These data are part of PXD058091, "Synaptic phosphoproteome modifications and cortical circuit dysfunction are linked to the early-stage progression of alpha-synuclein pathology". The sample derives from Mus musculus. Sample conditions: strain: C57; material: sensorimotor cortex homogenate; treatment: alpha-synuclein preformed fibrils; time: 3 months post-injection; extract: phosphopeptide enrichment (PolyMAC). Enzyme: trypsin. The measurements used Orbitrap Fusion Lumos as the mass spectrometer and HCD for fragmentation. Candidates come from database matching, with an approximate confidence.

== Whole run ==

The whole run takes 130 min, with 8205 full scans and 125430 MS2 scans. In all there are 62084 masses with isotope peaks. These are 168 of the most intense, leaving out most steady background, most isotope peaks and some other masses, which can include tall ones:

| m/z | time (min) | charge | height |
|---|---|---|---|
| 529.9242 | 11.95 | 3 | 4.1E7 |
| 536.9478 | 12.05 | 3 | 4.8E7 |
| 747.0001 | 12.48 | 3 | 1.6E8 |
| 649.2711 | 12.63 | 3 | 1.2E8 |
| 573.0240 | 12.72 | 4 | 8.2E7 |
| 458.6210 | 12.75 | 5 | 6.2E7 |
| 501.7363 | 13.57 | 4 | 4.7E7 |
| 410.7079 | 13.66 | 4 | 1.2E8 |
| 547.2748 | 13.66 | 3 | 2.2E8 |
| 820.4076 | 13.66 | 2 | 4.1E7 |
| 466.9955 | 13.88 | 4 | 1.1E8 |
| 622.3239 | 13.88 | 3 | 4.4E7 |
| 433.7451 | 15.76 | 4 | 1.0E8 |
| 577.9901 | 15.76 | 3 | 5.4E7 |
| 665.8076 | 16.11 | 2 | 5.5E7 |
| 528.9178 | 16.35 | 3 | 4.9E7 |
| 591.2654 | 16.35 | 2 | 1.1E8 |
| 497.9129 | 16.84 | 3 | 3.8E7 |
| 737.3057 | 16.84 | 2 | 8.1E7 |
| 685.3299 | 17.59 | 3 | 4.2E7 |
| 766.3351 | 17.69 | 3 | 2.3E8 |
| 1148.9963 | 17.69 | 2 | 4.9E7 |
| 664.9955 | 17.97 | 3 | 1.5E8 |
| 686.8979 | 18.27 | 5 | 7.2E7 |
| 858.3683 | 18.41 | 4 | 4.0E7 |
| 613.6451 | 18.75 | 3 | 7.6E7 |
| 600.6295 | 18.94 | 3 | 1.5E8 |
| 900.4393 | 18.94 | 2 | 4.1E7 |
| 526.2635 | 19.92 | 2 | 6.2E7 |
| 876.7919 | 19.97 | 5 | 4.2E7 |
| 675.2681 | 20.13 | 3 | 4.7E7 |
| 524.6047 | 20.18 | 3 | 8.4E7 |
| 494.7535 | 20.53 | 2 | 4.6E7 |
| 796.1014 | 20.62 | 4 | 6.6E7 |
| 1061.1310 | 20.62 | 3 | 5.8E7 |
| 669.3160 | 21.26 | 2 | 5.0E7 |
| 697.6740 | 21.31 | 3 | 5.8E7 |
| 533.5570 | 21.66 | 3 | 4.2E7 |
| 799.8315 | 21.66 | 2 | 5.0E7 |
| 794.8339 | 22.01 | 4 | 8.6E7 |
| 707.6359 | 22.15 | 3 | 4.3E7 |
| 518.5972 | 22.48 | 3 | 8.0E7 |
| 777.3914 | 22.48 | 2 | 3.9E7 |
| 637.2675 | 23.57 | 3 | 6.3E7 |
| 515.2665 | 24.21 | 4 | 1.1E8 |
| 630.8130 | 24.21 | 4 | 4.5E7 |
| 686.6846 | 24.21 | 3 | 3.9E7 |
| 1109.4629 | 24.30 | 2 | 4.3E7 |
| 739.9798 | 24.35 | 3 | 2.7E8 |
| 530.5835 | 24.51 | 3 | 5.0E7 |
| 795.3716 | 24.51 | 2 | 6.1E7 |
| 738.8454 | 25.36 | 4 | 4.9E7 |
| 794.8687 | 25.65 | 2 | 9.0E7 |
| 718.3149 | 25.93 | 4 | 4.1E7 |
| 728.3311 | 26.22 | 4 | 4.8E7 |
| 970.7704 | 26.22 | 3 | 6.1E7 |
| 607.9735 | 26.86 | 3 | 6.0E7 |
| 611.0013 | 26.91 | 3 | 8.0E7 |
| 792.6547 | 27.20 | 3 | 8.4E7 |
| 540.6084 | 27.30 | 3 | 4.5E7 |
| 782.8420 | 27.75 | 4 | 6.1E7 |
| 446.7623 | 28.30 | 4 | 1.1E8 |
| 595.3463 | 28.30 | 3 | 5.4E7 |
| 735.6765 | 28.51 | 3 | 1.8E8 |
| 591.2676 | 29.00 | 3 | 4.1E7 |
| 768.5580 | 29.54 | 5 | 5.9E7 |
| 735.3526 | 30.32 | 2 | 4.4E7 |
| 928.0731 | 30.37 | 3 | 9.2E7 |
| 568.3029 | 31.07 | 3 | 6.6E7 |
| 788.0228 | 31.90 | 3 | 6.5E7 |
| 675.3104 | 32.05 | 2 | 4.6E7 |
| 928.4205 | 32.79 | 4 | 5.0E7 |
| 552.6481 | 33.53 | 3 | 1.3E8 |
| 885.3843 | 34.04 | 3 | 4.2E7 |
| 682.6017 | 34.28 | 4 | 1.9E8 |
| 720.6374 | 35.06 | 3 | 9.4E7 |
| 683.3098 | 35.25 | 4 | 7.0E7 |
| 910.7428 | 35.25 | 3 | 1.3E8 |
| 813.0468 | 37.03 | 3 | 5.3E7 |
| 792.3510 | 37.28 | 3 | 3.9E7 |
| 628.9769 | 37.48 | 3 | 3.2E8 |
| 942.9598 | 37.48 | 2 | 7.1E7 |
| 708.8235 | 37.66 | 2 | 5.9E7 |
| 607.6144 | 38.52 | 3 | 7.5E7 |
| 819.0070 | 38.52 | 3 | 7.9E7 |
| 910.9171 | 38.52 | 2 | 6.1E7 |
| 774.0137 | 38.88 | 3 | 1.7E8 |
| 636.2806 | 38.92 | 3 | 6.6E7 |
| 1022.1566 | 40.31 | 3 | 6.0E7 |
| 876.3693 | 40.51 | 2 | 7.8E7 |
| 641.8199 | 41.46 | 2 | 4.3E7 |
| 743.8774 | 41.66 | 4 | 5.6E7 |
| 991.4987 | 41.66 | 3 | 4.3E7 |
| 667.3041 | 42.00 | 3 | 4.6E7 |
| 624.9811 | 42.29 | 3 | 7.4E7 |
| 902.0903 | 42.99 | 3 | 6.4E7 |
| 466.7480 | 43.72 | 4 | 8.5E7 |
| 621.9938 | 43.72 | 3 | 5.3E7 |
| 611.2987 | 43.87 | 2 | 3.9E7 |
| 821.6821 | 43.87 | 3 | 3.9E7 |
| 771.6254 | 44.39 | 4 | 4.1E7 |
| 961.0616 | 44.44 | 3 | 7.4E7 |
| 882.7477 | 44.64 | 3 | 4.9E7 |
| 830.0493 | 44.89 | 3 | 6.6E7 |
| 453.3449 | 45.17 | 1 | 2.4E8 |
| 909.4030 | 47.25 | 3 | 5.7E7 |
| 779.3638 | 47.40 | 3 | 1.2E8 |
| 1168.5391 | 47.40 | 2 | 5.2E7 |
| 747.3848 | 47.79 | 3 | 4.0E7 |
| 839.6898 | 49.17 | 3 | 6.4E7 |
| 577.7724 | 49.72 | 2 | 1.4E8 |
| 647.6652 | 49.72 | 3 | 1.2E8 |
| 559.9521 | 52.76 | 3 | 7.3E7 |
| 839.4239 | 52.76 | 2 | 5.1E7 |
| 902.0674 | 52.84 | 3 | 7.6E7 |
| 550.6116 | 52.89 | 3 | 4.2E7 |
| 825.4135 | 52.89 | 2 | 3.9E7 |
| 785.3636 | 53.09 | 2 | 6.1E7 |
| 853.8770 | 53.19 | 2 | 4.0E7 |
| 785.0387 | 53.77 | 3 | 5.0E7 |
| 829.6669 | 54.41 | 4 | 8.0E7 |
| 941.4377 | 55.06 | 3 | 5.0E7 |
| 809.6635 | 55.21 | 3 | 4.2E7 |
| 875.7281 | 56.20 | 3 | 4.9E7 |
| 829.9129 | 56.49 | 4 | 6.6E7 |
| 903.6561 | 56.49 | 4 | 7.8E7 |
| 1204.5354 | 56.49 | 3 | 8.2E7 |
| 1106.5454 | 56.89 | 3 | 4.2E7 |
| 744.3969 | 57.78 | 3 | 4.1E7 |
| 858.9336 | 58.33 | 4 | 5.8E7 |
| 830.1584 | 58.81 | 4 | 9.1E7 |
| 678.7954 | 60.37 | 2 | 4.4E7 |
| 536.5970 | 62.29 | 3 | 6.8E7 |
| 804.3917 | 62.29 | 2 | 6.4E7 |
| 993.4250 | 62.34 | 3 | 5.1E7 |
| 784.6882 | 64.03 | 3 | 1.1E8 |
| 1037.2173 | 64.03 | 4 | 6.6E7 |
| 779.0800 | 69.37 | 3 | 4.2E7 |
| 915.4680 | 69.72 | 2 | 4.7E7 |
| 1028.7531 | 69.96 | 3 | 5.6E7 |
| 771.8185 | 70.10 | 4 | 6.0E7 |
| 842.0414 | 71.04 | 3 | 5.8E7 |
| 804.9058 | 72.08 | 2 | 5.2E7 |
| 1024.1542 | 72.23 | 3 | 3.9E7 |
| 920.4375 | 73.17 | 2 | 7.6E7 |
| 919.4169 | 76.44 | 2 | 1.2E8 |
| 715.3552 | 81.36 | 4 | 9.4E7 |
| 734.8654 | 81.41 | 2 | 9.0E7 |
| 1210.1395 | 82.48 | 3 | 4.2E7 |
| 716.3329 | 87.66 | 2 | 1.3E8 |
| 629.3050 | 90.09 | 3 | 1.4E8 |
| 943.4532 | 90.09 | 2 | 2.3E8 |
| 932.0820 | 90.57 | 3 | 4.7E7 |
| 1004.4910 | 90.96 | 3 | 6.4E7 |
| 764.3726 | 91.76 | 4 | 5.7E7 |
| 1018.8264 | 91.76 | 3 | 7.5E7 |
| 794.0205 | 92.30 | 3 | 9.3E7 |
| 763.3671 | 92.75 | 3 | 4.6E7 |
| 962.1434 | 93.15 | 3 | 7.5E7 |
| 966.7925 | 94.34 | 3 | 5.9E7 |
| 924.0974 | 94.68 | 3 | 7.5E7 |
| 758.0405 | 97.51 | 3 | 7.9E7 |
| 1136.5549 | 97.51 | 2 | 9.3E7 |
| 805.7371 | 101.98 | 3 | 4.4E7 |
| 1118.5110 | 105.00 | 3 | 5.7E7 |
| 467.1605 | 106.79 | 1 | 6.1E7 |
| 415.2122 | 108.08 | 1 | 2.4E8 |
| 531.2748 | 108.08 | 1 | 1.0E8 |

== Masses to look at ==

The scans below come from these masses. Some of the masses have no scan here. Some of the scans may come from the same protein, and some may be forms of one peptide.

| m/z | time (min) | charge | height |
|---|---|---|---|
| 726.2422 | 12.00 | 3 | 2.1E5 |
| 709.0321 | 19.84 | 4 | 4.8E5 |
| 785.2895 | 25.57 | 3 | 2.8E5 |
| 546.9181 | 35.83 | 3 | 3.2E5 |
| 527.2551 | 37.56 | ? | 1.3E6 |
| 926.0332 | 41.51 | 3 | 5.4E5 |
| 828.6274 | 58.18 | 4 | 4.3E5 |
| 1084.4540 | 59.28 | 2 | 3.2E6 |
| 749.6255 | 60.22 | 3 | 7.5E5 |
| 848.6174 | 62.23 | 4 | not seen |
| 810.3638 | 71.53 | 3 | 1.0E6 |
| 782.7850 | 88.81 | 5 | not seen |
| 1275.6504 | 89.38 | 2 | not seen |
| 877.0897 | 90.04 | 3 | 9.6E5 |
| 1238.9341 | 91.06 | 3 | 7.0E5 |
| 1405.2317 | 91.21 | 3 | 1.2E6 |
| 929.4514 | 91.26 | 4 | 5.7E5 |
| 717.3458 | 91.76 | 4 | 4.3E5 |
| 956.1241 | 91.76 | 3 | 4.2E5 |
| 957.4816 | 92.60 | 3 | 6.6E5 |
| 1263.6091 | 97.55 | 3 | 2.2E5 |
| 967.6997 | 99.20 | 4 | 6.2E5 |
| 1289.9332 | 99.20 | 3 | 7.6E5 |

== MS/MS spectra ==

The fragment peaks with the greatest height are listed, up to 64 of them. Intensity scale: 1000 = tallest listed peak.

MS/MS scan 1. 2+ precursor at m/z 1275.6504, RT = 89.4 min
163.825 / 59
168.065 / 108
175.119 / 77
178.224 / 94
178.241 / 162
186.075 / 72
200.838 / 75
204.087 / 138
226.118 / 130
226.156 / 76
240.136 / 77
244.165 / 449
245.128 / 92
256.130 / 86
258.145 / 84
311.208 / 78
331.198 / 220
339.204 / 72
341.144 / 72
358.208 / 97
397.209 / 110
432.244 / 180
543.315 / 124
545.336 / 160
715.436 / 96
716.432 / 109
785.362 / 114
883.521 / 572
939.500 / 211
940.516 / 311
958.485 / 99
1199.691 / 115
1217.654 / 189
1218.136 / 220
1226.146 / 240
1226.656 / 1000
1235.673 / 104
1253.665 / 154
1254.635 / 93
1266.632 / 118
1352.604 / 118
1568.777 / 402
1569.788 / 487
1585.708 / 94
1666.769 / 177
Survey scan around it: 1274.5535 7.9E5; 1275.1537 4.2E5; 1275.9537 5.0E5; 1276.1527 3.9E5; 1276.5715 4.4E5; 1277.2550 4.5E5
Top candidate: AVSEVSINRS[Phospho]LDSLDPAGLLTSPK picked at isotope +1 (confidence 0.35); or AVSEVS[Phospho]INRSLDSLDPAGLLTSPK picked at isotope +1 (confidence 0.30); or AVSEVSINRSLDS[Phospho]LDPAGLLTSPK picked at isotope +1 (confidence 0.10); or AVS[Phospho]EVSINRSLDSLDPAGLLTSPK picked at isotope +1 (confidence 0.10)
These differ only in where the modification sits.
Peak identities, assuming the first: {"int. PAG": 226.118, "y2-H2O": 226.156, "b3-H2O": 240.136, "y2": 244.165, "b3": 258.145, "y3": 331.198, "int. PAGL": 339.204, "int. DPAG": 341.144, "int. LDPA": 397.209, "y4": 432.244, "y7": 715.436, "y9": 883.521, "p-NH3 2+": 1266.632, "b15": 1666.769}

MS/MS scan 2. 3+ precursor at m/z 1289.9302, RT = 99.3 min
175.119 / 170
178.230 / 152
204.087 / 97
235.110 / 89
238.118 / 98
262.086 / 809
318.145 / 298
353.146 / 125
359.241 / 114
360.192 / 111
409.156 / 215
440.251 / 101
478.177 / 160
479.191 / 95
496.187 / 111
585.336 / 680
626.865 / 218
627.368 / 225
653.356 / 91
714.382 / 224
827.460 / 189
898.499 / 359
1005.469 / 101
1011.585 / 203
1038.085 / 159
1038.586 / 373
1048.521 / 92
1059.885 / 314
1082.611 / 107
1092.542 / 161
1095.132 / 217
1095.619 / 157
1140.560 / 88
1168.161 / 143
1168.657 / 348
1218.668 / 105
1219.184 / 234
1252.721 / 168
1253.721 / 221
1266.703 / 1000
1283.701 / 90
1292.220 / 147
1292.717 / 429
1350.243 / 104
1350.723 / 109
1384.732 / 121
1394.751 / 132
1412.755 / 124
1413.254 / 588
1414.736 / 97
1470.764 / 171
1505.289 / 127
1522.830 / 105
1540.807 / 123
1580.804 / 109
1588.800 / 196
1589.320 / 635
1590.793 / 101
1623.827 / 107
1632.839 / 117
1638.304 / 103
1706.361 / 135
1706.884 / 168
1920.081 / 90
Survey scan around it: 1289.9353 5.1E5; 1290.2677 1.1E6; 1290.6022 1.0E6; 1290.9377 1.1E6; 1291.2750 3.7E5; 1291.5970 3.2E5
Top candidate: TC[Carbamidomethyl]FSPAS[Phospho]DGS[Phospho]DFTFLRPLSVQQPSALALEPEALR (confidence 0.65); or TC[Carbamidomethyl]FS[Phospho]PASDGS[Phospho]DFTFLRPLSVQQPSALALEPEALR (confidence 0.25)
These differ only in where the modification sits.
Peak identities, assuming the first: {"y1": 175.119, "int. FS": 235.110, "b2": 262.086, "y3": 359.241, "b3": 409.156, "int. PSALA": 440.251, "b4-H2O": 478.177, "b4": 496.187, "y5": 585.336, "y6": 714.382, "y7": 827.460, "y8": 898.499, "y9": 1011.585, "y19 2+": 1038.085, "y19 2+ iso1": 1038.586, "y10": 1082.611, "y21 2+": 1168.161, "y21 2+ iso1": 1168.657, "y22 2+": 1218.668, "y12": 1266.703, "y23-NH3 2+": 1283.701, "y23 2+": 1292.220, "y23 2+ iso1": 1292.717, "y13": 1394.751, "y26-H3PO4 2+": 1412.755, "y14": 1522.830}

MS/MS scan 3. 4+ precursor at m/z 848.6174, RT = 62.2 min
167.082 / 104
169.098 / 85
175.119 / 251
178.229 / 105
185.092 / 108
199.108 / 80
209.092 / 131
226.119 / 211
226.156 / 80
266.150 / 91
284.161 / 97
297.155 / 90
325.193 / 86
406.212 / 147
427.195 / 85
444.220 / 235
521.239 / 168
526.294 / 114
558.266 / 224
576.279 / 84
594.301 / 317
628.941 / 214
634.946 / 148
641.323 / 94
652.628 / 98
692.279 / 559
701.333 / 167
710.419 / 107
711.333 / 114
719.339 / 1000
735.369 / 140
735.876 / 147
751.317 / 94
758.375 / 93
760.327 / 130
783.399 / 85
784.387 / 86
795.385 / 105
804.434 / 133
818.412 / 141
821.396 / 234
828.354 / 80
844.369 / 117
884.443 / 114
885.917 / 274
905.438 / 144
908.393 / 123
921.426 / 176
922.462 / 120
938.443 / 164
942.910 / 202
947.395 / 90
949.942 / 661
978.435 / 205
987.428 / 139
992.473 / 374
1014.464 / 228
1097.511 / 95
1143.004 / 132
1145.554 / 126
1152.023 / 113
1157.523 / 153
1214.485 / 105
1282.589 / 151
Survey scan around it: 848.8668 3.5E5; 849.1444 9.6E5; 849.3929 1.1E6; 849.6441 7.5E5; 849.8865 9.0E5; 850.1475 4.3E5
Top candidate: NKPSVLEDS[Phospho]S[Phospho]FEGAEGDRPEVTESINPGDR (confidence 0.35); or NKPS[Phospho]VLEDS[Phospho]SFEGAEGDRPEVTESINPGDR (confidence 0.30); or NKPS[Phospho]VLEDSS[Phospho]FEGAEGDRPEVTESINPGDR (confidence 0.25)
These differ only in where the modification sits.
Peak identities, assuming the first: {"y1": 175.119, "b2-NH3": 226.119, "int. PSV-H2O": 266.150, "int. PSV": 284.161, "y4-NH3": 427.195, "y4": 444.220, "b5": 526.294, "y5": 558.266, "y13 2+": 735.369, "y13 2+ iso1": 735.876, "y7": 758.375, "y15 2+": 821.396, "p-NH3 4+": 844.369, "y16 2+": 885.917, "y17 2+": 921.426, "y18 2+": 949.942, "y19 2+": 1014.464}

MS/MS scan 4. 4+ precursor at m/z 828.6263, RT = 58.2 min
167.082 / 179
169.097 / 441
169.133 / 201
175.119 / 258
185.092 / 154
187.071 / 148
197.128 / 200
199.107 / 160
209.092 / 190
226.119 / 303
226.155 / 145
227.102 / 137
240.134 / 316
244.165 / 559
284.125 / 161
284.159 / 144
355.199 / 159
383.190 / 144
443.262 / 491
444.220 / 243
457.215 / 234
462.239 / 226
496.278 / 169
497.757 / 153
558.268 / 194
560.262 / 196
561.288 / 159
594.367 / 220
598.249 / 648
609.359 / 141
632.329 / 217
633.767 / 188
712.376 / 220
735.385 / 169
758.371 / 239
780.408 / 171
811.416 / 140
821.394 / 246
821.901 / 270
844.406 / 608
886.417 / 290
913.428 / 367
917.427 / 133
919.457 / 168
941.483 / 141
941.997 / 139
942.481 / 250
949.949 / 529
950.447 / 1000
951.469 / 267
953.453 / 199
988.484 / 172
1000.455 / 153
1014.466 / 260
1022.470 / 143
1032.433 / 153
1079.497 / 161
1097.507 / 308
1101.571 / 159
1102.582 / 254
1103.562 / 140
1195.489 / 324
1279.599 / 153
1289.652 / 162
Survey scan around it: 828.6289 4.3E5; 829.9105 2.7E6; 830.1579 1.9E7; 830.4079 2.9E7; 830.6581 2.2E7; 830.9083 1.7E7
Top candidate: NKPS[Phospho]VLEDSSFEGAEGDRPEVTESINPGDR (confidence 0.75); or NKPSVLEDS[Phospho]SFEGAEGDRPEVTESINPGDR (confidence 0.05); or NKPSVLEDSS[Phospho]FEGAEGDRPEVTESINPGDR (confidence 0.05)
These differ only in where the modification sits.
Peak identities, assuming the first: {"y1": 175.119, "b2-NH3": 226.119, "y4": 444.220, "y5": 558.268, "b11-H2O 2+": 633.767, "y13 2+": 735.385, "y7": 758.371, "y15 2+": 821.394, "y15 2+ iso1": 821.901, "y18 2+": 949.949, "y18 2+ iso1": 950.447, "y9": 988.484, "y19 2+": 1014.466, "b9-H2O": 1032.433, "y20-NH3 2+": 1079.497}

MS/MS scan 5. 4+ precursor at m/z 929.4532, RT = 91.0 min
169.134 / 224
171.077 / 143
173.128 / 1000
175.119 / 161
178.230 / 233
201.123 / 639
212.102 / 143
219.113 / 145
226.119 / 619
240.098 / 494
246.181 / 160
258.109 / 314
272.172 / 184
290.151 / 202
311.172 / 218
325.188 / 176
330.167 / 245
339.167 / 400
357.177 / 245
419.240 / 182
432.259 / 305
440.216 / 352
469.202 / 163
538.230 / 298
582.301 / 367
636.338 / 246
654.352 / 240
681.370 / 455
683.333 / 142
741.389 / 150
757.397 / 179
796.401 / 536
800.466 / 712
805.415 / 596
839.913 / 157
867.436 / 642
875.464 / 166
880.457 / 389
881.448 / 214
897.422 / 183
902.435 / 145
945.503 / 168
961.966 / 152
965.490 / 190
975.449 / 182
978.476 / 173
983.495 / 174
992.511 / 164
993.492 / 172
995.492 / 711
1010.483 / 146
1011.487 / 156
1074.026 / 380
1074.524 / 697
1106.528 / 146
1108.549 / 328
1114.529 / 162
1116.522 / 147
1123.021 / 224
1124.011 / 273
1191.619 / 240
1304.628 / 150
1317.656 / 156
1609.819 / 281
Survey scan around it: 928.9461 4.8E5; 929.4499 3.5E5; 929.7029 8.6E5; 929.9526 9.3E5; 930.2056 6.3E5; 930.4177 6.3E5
Top candidate: SIEPGGIDITLSSSLPQAGDS[Phospho]PPEDNKEPGTLWVK (confidence 0.90)
Peak identities: {"a2": 173.128, "b2": 201.123, "int. PGG": 212.102, "y2": 246.181, "int. PGGI": 325.188, "b3": 330.167, "y3": 432.259, "int. PGGID": 440.216, "int. PQAGD": 469.202, "b7-H2O": 636.338, "b7": 654.352, "y14-H2O 2+": 796.401, "y7": 800.466, "y14 2+": 805.415, "y15-H3PO4 2+": 839.913, "b10-H2O": 965.490, "b10": 983.495, "y20-H3PO4 2+": 1074.026, "y20-H3PO4 2+ iso1": 1074.524, "y20 2+": 1123.021, "y25-H3PO4 2+": 1317.656, "y14": 1609.819}

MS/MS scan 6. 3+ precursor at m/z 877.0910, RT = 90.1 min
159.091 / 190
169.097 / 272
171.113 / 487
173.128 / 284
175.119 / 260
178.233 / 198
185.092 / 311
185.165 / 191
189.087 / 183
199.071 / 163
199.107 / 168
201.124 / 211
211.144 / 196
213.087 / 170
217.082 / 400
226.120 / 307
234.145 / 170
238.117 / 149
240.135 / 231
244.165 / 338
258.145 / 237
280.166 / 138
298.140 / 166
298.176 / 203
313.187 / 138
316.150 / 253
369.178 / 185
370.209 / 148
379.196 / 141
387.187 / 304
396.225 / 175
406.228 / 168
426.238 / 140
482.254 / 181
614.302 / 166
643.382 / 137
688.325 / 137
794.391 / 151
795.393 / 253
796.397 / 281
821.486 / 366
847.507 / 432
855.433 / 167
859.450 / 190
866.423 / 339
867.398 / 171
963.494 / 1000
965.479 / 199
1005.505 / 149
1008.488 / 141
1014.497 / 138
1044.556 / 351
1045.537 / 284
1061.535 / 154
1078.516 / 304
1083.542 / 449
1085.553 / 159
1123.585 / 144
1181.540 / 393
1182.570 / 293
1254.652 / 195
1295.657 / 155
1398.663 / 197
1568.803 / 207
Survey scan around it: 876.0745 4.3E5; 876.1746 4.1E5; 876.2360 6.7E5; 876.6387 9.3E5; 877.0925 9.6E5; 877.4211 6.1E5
Top candidate: AVSEVSINRSLDS[Phospho]LDPAGLLTS[Phospho]PK (confidence 0.45); or AVSEVS[Phospho]INRSLDSLDPAGLLTS[Phospho]PK (confidence 0.25); or AVSEVSINRS[Phospho]LDSLDPAGLLTS[Phospho]PK (confidence 0.15)
These differ only in where the modification sits.
Peak identities, assuming the first: {"b2": 171.113, "int. PAG": 226.120, "b3-H2O": 240.135, "y2": 244.165, "b3": 258.145, "int. VSE-H2O": 298.140, "y3-H3PO4": 313.187, "int. VSE": 316.150, "b4-H2O": 369.178, "b4": 387.187, "y9 2+": 482.254, "y13-H3PO4 2+": 688.325, "y7": 795.393, "y8": 866.423, "y9": 963.494, "y10": 1078.516, "b12-NH3": 1254.652, "b15-H3PO4": 1568.803}

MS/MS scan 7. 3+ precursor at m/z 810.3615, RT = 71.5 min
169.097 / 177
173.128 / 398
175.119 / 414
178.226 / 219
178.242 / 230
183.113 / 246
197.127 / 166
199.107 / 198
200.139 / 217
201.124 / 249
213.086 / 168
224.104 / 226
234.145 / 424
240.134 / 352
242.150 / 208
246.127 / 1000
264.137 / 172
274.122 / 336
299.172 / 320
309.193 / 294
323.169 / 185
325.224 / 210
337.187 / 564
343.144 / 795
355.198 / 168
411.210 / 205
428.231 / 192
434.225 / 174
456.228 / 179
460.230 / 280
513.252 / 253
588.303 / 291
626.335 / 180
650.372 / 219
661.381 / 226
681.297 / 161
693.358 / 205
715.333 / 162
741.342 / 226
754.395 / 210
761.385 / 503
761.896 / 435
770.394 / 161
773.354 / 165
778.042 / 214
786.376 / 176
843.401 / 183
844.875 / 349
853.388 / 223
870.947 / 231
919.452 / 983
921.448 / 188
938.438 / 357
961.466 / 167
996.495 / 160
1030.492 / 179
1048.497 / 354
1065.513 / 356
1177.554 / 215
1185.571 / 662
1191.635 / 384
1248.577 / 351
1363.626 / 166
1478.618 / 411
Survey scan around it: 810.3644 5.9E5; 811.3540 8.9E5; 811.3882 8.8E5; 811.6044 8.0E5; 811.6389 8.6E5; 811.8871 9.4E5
Top candidate: C[Carbamidomethyl]LS[Phospho]IGIQVDDAEEPEKMAESK (confidence 0.99)
Peak identities: {"y2": 234.145, "int. IQ": 242.150, "a2": 246.127, "b2": 274.122, "int. GIQ": 299.172, "int. PEK-H2O": 337.187, "b3-H3PO4": 343.144, "int. PEK": 355.198, "y4": 434.225, "b4-H3PO4": 456.228, "y8 2+": 460.230, "b5-H3PO4": 513.252, "b6-H3PO4": 626.335, "y6": 693.358, "b7-H3PO4": 754.395, "y15-NH3 2+": 844.875, "y15 2+": 853.388, "y8": 919.452, "y17 2+": 938.438, "y9-H2O": 1030.492, "y9": 1048.497, "y10": 1177.554, "y11": 1248.577, "y12": 1363.626, "y13": 1478.618}

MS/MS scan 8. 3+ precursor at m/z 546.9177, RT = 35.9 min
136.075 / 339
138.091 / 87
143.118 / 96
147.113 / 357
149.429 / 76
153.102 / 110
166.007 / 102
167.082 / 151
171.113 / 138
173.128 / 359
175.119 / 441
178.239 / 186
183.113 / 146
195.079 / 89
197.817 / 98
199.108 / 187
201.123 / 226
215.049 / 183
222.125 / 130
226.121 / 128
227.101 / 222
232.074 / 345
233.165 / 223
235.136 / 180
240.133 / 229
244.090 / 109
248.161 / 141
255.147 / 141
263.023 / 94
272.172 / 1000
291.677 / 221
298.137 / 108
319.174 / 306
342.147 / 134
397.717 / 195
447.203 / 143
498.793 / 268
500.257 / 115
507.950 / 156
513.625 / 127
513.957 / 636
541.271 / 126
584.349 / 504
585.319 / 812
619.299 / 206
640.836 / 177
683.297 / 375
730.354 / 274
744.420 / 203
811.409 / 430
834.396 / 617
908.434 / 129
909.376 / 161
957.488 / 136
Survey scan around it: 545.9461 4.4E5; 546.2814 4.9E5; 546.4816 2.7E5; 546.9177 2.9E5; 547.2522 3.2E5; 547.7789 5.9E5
Top candidate: AC[Carbamidomethyl]LEKQPEPFS[Phospho]PR (confidence 0.90)
Peak identities: {"y1": 175.119, "b2": 232.074, "y2-NH3": 255.147, "y2": 272.172, "y5 2+": 342.147, "y5-H3PO4": 585.319, "y5": 683.297, "b6": 730.354, "y7-H3PO4": 811.409, "y7": 909.376}

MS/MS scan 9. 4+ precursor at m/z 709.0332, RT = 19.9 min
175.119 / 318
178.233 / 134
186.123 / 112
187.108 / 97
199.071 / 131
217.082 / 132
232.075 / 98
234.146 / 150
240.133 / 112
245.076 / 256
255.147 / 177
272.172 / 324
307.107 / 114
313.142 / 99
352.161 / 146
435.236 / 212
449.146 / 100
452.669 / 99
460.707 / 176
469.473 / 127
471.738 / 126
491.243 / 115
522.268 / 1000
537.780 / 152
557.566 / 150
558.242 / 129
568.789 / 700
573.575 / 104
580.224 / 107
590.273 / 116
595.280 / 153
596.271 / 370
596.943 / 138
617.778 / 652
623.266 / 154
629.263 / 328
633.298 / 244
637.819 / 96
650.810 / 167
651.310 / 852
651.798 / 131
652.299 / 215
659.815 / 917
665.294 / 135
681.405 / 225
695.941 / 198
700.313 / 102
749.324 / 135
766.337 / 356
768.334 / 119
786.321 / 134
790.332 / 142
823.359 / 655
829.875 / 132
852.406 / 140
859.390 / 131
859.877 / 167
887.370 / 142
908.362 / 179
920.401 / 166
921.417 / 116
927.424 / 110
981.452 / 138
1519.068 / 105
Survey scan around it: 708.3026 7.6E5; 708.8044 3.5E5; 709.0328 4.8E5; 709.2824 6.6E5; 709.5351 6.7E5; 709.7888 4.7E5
Top candidate: VDHKDVGTEPRS[Phospho]DDDS[Phospho]PGDESYPR (confidence 0.85); or VDHKDVGT[Phospho]EPRSDDDS[Phospho]PGDESYPR (confidence 0.10); or VDHKDVGT[Phospho]EPRS[Phospho]DDDSPGDESYPR (confidence 0.05)
These differ only in where the modification sits.
Peak identities, assuming the first: {"y1": 175.119, "a2": 187.108, "y2-NH3": 255.147, "y2": 272.172, "b3": 352.161, "y3": 435.236, "y8 2+": 460.707, "y4": 522.268, "b5": 595.280, "y5-H2O": 633.298, "y5": 651.310, "y6": 766.337, "y7": 823.359, "b16-H3PO4 2+": 908.362, "y8": 920.401, "b9": 981.452}

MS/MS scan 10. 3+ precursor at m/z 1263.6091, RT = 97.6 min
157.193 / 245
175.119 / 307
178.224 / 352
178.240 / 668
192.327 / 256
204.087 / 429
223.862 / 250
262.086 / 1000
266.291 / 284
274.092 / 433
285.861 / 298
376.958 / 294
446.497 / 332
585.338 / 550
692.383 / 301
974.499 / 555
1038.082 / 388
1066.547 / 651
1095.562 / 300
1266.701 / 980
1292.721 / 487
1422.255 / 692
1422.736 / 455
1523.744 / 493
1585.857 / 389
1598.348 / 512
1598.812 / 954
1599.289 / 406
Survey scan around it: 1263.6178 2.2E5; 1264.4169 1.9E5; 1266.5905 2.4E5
Top candidate: TC[Carbamidomethyl]FS[Phospho]PASDGSDFTFLRPLSVQQPSALALEPEALR picked at isotope +1 (confidence 0.20); or TC[Carbamidomethyl]FS[Phospho]PASDGSDFTFLRPLSVQQ[Deamidated]PSALALEPEALR (confidence 0.15); or TC[Carbamidomethyl]FS[Phospho]PASDGSDFTFLRPLSVQ[Deamidated]QPSALALEPEALR (confidence 0.15)
The 1 Da shift has two readings: isotope or deamidation.
Peak identities, assuming the first: {"y1": 175.119, "b2": 262.086, "y5": 585.338, "y19 2+": 1038.082, "y12": 1266.701}

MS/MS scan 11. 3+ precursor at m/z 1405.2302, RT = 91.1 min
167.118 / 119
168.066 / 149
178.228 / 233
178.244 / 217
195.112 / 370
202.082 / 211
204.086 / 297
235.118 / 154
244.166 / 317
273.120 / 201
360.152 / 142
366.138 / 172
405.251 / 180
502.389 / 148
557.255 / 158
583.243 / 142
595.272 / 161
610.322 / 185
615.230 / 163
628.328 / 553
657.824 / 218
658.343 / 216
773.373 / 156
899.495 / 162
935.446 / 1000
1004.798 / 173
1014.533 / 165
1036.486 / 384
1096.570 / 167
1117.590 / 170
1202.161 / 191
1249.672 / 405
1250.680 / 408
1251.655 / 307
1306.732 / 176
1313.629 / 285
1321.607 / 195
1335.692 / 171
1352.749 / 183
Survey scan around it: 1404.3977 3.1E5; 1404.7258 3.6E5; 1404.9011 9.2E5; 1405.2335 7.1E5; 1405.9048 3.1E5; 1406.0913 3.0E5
Top candidate: SNASN[Deamidated]AS[Phospho]PTSPSWWSSDDNLDGDMC[Carbamidomethyl]LYHTPSGVMTMGR picked at isotope +1 (confidence 0.35); or SNASNAS[Phospho]PTSPSWWSSDDN[Deamidated]LDGDMC[Carbamidomethyl]LYHTPSGVMTMGR picked at isotope +1 (confidence 0.10)
Peak identities, assuming the first: {"b2": 202.082, "b3": 273.120, "b4": 360.152, "int. PSWW": 557.255, "y5": 595.272, "y9": 935.446, "y10": 1036.486}

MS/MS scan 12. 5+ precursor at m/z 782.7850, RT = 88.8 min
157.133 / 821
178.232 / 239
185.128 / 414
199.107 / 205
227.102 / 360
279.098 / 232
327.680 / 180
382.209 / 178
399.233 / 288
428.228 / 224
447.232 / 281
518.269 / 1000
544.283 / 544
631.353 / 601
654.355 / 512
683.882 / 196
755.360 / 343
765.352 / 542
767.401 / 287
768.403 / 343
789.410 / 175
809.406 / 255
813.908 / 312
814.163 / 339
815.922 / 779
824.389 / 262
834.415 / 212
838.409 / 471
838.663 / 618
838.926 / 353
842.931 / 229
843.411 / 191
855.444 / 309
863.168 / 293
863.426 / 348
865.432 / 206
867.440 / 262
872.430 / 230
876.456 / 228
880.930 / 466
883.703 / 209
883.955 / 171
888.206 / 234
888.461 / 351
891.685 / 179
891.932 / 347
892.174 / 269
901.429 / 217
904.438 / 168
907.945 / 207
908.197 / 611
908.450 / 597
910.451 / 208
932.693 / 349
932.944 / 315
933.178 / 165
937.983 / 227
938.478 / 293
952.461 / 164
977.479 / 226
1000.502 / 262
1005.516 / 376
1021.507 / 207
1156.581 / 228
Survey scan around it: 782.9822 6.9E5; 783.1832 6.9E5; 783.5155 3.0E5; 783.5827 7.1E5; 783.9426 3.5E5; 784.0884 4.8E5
Top candidate: AGQGIPAPPEAS[Phospho]PTAVPEPSTPFPPVLASGMSHPPPTSR (confidence 0.45)
Peak identities: {"y6 2+": 327.680, "y16 3+": 544.283, "y6": 654.355, "y15 2+": 767.401, "y16 2+": 815.922, "y17-NH3 2+": 880.930, "b10-NH3": 901.429, "y18 2+": 937.983, "y18 2+ iso1": 938.478}

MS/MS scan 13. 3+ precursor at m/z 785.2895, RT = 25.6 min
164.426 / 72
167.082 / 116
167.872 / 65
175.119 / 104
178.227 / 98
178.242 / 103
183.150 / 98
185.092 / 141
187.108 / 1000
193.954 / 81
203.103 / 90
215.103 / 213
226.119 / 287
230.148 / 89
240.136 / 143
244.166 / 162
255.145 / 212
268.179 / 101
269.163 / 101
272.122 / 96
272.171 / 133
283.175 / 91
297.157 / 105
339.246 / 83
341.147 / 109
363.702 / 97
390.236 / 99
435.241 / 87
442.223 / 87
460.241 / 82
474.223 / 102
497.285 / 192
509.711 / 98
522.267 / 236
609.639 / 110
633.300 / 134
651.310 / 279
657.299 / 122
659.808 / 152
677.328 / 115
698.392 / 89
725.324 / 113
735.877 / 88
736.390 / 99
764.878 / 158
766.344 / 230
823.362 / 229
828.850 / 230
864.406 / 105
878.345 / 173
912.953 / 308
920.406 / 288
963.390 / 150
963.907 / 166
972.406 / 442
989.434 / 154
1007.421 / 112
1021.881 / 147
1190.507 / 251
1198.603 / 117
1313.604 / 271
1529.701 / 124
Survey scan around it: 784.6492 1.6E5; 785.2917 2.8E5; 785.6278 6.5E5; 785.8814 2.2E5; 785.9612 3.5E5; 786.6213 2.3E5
Relative to scan 9, the neutral mass is about 479.26 Da lighter. The peaks in common include that scan's y1, y2, y3, y4, y5, y6, y7 and y8.
Top candidate: DVGTEPRS[Phospho]DDDS[Phospho]PGDESYPR (confidence 0.60); or DVGT[Phospho]EPRSDDDS[Phospho]PGDESYPR (confidence 0.35)
These differ only in where the modification sits.
Peak identities, assuming the first: {"y1": 175.119, "a2": 187.108, "b2": 215.103, "y2-NH3": 255.145, "b3": 272.122, "y2": 272.171, "y3": 435.241, "y4": 522.267, "y5-H2O": 633.300, "y5": 651.310, "y6": 766.344, "y7": 823.362, "y8": 920.406, "y9-H3PO4": 989.434}

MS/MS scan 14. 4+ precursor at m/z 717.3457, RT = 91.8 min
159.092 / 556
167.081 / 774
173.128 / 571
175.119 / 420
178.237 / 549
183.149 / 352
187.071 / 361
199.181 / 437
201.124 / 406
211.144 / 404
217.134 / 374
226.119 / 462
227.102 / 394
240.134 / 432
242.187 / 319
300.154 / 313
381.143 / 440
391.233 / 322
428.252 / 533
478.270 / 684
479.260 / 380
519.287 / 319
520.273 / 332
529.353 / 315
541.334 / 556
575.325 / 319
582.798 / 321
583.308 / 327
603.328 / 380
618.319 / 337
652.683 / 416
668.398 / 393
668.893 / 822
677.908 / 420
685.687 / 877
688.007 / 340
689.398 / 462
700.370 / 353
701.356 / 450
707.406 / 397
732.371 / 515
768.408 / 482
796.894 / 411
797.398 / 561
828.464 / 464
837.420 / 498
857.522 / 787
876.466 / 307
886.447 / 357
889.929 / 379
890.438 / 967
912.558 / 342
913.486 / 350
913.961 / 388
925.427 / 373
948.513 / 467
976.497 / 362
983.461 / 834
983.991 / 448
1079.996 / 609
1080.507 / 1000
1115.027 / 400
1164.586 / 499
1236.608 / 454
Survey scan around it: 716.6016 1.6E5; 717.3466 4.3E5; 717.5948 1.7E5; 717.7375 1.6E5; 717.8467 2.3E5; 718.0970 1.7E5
Top candidate: IKDALPS[Phospho]PGEWEDLASEKDINPFSK (confidence 0.90)
Peak identities: {"imm W": 159.092, "b2": 242.187, "int. DAL": 300.154, "b4": 428.252, "y4": 478.270, "b5": 541.334, "y10 2+": 582.798, "y11 2+": 618.319, "y18 3+": 688.007, "b7-H3PO4": 707.406, "y13 2+": 732.371, "y14 2+": 796.894, "y14 2+ iso1": 797.398, "y15 2+": 889.929, "y8": 948.513, "y10": 1164.586}

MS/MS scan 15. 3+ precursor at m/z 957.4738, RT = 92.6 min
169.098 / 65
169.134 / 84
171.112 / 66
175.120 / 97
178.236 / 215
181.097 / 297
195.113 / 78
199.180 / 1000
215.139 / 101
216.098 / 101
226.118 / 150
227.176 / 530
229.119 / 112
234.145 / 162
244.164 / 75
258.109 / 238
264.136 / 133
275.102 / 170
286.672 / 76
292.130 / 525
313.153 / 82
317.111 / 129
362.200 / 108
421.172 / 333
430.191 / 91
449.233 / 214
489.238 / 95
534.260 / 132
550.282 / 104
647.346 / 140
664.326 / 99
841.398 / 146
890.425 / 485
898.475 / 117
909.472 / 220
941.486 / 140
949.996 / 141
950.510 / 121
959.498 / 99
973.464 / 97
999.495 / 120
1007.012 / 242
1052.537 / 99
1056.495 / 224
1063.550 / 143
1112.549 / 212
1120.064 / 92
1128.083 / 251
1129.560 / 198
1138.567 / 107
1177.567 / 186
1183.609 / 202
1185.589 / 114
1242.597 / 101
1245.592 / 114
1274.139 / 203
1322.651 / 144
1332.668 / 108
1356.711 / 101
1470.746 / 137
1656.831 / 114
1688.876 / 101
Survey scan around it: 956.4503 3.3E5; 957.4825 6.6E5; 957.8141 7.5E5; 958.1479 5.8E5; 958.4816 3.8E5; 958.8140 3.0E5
Top candidate: IIYQELNSDIIDILRT[Phospho]PENTSQSK (confidence 0.90)
Peak identities: {"a2": 199.180, "int. NT": 216.098, "b2": 227.176, "int. DI": 229.119, "y2": 234.145, "int. QE": 258.109, "int. YQ-CO": 264.136, "int. YQ": 292.130, "int. NSD": 317.111, "y3": 362.200, "int. YQE": 421.172, "int. LNSD": 430.191, "y4": 449.233, "int. IYQE": 534.260, "y5": 550.282, "b5": 647.346, "y6": 664.326, "y14 2+": 841.398, "y8": 890.425, "y17-H3PO4 2+": 949.996, "y9-H3PO4": 973.464, "y18-H3PO4 2+": 1007.012, "y19-H3PO4 2+": 1063.550, "y19 2+": 1112.549, "y20-H3PO4 2+": 1128.083, "y10-H3PO4": 1129.560, "y22 2+": 1322.651, "y13-H3PO4": 1470.746}

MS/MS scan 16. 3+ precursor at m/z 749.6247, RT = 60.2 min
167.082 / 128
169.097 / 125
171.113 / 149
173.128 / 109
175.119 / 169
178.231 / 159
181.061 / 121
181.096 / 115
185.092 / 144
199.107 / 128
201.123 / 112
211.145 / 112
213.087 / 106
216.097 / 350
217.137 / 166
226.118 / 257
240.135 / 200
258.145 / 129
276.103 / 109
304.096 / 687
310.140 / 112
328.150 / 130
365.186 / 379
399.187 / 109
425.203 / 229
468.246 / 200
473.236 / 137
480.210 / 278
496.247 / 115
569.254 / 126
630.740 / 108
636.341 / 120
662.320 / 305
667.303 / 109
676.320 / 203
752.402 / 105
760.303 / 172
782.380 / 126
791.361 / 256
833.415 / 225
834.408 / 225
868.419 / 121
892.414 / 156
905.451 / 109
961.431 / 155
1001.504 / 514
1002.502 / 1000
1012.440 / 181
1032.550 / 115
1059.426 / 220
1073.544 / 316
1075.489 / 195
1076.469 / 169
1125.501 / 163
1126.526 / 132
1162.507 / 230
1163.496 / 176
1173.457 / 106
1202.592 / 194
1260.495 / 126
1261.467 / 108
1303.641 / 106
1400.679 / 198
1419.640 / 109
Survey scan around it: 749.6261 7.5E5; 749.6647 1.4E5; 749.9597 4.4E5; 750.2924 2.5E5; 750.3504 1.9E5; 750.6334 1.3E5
Top candidate: GDMISQSGLSNS[Phospho]TES[Phospho]LDSMK (confidence 0.50); or GDMISQSGLS[Phospho]NSTES[Phospho]LDSMK (confidence 0.20); or GDMISQS[Phospho]GLSNSTES[Phospho]LDSMK (confidence 0.10); or GDMIS[Phospho]QSGLSNSTES[Phospho]LDSMK (confidence 0.10)
These differ only in where the modification sits.
Peak identities, assuming the first: {"int. SGL-H2O": 240.135, "int. SGL": 258.145, "a3": 276.103, "b3": 304.096, "y3": 365.186, "y4": 480.210, "y11-H3PO4 2+": 630.740, "y6-H3PO4": 662.320, "y6": 760.303, "y7-H3PO4": 791.361, "y8-H3PO4": 892.414, "y9-H3PO4": 1059.426, "y10-H3PO4": 1173.457, "y11-H3PO4": 1260.495}

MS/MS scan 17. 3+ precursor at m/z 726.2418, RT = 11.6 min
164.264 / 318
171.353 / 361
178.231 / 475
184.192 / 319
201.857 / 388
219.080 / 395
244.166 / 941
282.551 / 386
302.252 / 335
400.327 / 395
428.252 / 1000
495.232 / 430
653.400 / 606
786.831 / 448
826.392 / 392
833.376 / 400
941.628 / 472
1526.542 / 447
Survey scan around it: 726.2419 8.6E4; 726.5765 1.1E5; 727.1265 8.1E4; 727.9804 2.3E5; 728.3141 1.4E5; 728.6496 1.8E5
Top candidate: AM[Oxidation]GDEDS[Phospho]GDS[Phospho]DTS[Phospho]PKPSPK (confidence 0.25); or AM[Oxidation]GDEDSGDS[Phospho]DT[Phospho]S[Phospho]PKPSPK (confidence 0.15); or AM[Oxidation]GDEDS[Phospho]GDSDT[Phospho]S[Phospho]PKPSPK (confidence 0.15)
These differ only in where the modification sits.
Peak identities, assuming the first: {"b2": 219.080, "y2": 244.166, "y4": 428.252, "y6": 653.400}

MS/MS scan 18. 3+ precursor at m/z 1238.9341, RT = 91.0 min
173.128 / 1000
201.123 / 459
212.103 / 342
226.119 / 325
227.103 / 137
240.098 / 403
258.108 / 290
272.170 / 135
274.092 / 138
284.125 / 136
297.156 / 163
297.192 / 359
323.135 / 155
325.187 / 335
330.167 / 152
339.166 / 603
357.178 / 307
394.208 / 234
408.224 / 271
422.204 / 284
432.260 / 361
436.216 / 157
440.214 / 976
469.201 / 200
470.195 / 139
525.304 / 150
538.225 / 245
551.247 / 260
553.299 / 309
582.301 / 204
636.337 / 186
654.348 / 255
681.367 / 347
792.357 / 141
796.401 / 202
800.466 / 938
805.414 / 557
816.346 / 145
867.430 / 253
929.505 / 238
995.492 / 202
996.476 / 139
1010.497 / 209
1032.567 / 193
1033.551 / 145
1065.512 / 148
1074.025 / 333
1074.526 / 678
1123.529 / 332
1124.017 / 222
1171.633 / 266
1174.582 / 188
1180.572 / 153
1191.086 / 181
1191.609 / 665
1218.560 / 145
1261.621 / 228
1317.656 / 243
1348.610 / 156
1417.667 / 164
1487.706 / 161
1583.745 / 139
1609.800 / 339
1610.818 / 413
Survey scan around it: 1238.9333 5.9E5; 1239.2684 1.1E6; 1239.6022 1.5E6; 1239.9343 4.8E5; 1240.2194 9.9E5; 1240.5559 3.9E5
Same neutral mass as scan 5, in a different charge state and at about the same time. Recurring here: that scan's b2, b3, b7, y3, y7, y14 and y14 2+.
Top candidate: SIEPGGIDITLSSSLPQAGDS[Phospho]PPEDNKEPGTLWVK (confidence 0.80)
Peak identities: {"a2": 173.128, "b2": 201.123, "int. PGG": 212.103, "int. EPG": 284.125, "int. PQA": 297.156, "int. PGGI": 325.187, "b3": 330.167, "y3": 432.260, "int. PGGID": 440.214, "int. PQAGD": 469.201, "int. PGGIDI": 553.299, "b7-H2O": 636.337, "b7": 654.348, "y14-H2O 2+": 796.401, "y7": 800.466, "y14 2+": 805.414, "y8": 929.505, "y20-H3PO4 2+": 1074.025, "y20-H3PO4 2+ iso1": 1074.526, "y10": 1171.633, "y25-H3PO4 2+": 1317.656, "y14": 1609.800}

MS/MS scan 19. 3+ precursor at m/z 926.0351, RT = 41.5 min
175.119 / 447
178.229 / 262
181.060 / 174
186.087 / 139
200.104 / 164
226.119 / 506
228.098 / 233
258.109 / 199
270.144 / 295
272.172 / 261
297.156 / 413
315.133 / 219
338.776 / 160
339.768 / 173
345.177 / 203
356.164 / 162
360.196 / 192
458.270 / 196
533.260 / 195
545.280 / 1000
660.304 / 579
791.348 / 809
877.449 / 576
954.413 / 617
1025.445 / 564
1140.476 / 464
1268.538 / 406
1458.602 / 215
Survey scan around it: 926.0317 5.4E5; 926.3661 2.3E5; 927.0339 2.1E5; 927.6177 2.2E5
Top candidate: LSSAVEAQS[Phospho]S[Phospho]TESAQDAYMDGQGQR (confidence 0.15); or LSSAVEAQS[Phospho]ST[Phospho]ESAQDAYMDGQGQR (confidence 0.10); or LSSAVEAQS[Phospho]STES[Phospho]AQDAYMDGQGQR (confidence 0.10); or LSSAVEAQSS[Phospho]T[Phospho]ESAQDAYMDGQGQR (confidence 0.10)
These differ only in where the modification sits.
Peak identities, assuming the first: {"y1": 175.119, "int. GQ": 186.087, "int. AQ": 200.104, "b3-H2O": 270.144, "int. AQD": 315.133, "int. SSAV": 345.177, "y3": 360.196, "y5": 545.280, "y6": 660.304, "y7": 791.348, "y8": 954.413, "y9": 1025.445, "y10": 1140.476, "y11": 1268.538}

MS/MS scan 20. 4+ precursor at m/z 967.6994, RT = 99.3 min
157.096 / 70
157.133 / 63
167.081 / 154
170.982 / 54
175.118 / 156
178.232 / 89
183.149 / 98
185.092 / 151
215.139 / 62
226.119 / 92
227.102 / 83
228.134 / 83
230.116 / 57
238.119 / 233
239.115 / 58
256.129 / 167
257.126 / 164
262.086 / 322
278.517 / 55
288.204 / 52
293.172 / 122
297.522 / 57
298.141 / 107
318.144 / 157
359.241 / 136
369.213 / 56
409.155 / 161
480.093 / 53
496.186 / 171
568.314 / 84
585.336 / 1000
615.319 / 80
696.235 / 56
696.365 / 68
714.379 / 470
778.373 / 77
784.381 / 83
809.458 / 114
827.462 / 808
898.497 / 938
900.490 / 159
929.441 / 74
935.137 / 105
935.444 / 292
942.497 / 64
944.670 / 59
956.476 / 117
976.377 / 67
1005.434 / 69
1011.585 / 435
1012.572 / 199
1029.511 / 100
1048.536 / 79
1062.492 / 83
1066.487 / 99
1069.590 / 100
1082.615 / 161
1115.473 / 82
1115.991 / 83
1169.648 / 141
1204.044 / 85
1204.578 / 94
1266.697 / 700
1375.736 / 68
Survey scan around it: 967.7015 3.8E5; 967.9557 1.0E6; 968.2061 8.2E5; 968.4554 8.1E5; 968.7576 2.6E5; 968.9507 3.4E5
Top candidate: TC[Carbamidomethyl]FSPAS[Phospho]DGS[Phospho]DFTFLRPLSVQQPSALALEPEALR (confidence 0.20); or TC[Carbamidomethyl]FSPAS[Phospho]DGSDFTFLRPLS[Phospho]VQQPSALALEPEALR (confidence 0.15); or TC[Carbamidomethyl]FSPASDGS[Phospho]DFTFLRPLS[Phospho]VQQPSALALEPEALR (confidence 0.15); or TC[Carbamidomethyl]FSPAS[Phospho]DGSDFT[Phospho]FLRPLSVQQPSALALEPEALR (confidence 0.10)
These differ only in where the modification sits.
Peak identities, assuming the first: {"int. SP-CO": 157.096, "int. SP-H2O": 167.081, "y1": 175.118, "int. SP": 185.092, "int. QP": 226.119, "int. EP": 227.102, "int. VQ": 228.134, "int. SPA-H2O": 238.119, "int. SPA": 256.129, "int. QQ": 257.126, "b2": 262.086, "y2": 288.204, "y5 2+": 293.172, "int. PEA": 298.141, "y3": 359.241, "int. PSAL": 369.213, "b3": 409.155, "b4": 496.186, "y5-NH3": 568.314, "y5": 585.336, "y6-H2O": 696.365, "y6": 714.379, "y7-H2O": 809.458, "y7": 827.462, "y8": 898.497, "y9": 1011.585, "y10": 1082.615, "y11": 1169.648, "y12": 1266.697}

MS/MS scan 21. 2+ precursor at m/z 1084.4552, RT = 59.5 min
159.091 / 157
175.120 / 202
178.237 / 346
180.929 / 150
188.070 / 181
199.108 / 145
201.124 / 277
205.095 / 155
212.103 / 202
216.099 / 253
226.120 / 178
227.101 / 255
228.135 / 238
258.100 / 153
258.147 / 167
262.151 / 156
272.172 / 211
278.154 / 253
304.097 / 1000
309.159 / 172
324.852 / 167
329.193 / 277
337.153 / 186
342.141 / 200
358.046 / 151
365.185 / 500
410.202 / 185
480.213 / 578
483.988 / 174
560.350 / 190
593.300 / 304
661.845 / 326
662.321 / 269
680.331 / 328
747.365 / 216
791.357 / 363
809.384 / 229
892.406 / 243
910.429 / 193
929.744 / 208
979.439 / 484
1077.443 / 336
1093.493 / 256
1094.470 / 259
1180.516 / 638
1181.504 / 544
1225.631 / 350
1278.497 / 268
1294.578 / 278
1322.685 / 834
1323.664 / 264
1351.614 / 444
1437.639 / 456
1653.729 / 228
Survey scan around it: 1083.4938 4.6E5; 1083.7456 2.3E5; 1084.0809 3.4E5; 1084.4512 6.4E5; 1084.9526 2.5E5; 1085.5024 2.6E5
Top candidate: GDMISQSGLSNS[Phospho]TESLDSMK picked at isotope +1 (confidence 0.50); or GDMISQSGLSNST[Phospho]ESLDSMK picked at isotope +1 (confidence 0.35); or GDMISQSGLSNSTES[Phospho]LDSMK picked at isotope +1 (confidence 0.05); or GDMISQSGLS[Phospho]NSTESLDSMK picked at isotope +1 (confidence 0.05)
These differ only in where the modification sits.
Peak identities, assuming the first: {"int. IS": 201.124, "int. SQ": 216.099, "int. SGL": 258.147, "y2": 278.154, "b3": 304.097, "y3": 365.185, "y4": 480.213, "y5": 593.300, "y6-H2O": 662.321, "y6": 680.331, "y7-H2O": 791.357, "y7": 809.384, "y8-H2O": 892.406, "y8": 910.429, "y9-H3PO4": 979.439, "y10-H3PO4": 1093.493, "y11-H3PO4": 1180.516, "y11": 1278.497, "y14-H3PO4": 1437.639}

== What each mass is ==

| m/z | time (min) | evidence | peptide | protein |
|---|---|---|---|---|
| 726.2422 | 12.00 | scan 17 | AM[Oxidation]GDEDS[Phospho]GDS[Phospho]DTS[Phospho]PKPSPK (only a guess) | Dlgap1, if the peptide is right |
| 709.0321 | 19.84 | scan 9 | VDHKDVGTEPRS[Phospho]DDDS[Phospho]PGDESYPR (site uncertain) | Lyst |
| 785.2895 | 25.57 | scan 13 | DVGTEPRS[Phospho]DDDS[Phospho]PGDESYPR (site uncertain) | Lyst |
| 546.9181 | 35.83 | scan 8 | AC[Carbamidomethyl]LEKQPEPFS[Phospho]PR | Lyst |
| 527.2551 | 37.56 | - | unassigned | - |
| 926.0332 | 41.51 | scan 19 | LSSAVEAQS[Phospho]S[Phospho]TESAQDAYMDGQGQR (only a guess) | a variant or close relative of Dlgap1, if the peptide is right |
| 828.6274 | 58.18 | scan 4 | NKPS[Phospho]VLEDSSFEGAEGDRPEVTESINPGDR (site uncertain) | Lyst |
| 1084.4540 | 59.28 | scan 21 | GDMISQSGLSNS[Phospho]TESLDSMK picked at isotope +1 (site uncertain) | Dlgap1 |
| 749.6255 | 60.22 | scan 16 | GDMISQSGLSNS[Phospho]TES[Phospho]LDSMK (site uncertain) | Dlgap1 |
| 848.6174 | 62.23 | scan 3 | NKPSVLEDS[Phospho]S[Phospho]FEGAEGDRPEVTESINPGDR (site uncertain) | Lyst |
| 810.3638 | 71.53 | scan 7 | C[Carbamidomethyl]LS[Phospho]IGIQVDDAEEPEKMAESK | Dlgap1 |
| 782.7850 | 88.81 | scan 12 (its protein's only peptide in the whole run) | AGQGIPAPPEAS[Phospho]PTAVPEPSTPFPPVLASGMSHPPPTSR (only a guess) | Rad23a, if the peptide is right (rests on one peptide) |
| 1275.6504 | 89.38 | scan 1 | AVSEVSINRS[Phospho]LDSLDPAGLLTSPK picked at isotope +1 (site uncertain) | Dlgap1 |
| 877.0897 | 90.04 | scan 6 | AVSEVSINRSLDS[Phospho]LDPAGLLTS[Phospho]PK (site uncertain) | Dlgap1 |
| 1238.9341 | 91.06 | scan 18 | SIEPGGIDITLSSSLPQAGDS[Phospho]PPEDNKEPGTLWVK (uncertain) | Ncoa7, if the peptide is right |
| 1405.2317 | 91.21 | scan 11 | SNASN[Deamidated]AS[Phospho]PTSPSWWSSDDNLDGDMC[Carbamidomethyl]LYHTPSGVMTMGR picked at isotope +1 (only a guess) | Dlgap1, if the peptide is right |
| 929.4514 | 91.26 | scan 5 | SIEPGGIDITLSSSLPQAGDS[Phospho]PPEDNKEPGTLWVK | Ncoa7 |
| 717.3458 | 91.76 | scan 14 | IKDALPS[Phospho]PGEWEDLASEKDINPFSK | Ncoa7 |
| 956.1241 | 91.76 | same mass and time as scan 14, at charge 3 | IKDALPS[Phospho]PGEWEDLASEKDINPFSK | Ncoa7 |
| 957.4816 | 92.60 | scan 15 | IIYQELNSDIIDILRT[Phospho]PENTSQSK | Lyst |
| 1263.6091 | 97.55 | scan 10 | TC[Carbamidomethyl]FS[Phospho]PASDGSDFTFLRPLSVQQPSALALEPEALR picked at isotope +1 (only a guess) | Pcdhgc5, if the peptide is right |
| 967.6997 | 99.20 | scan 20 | TC[Carbamidomethyl]FSPAS[Phospho]DGS[Phospho]DFTFLRPLSVQQPSALALEPEALR (only a guess) | Pcdhgc5, if the peptide is right |
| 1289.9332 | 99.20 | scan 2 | TC[Carbamidomethyl]FSPAS[Phospho]DGS[Phospho]DFTFLRPLSVQQPSALALEPEALR (site uncertain) | Pcdhgc5 |

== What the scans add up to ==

- Scans 1, 6, 7, 16 and 21: 3 peptides of Disks large-associated protein 1 (Dlgap1, Q9D415). These scans cover residues 416-439, 594-613 and 664-684 of its 992 residues. Scans 11, 17 and 19 may belong here too.
- Scans 3, 4, 8, 9, 13 and 15: 5 peptides of Lysosomal-trafficking regulator (Lyst, P97412). These scans cover residues 365-377, 1495-1524, 2192-2215 and 2641-2664 of its 3788 residues.
- Scans 5 and 14: 2 peptides of Ncoa7 protein (Ncoa7, B9EIW5). These scans cover residues 292-316 and 537-571 of its 932 residues. Scan 18 may belong here too.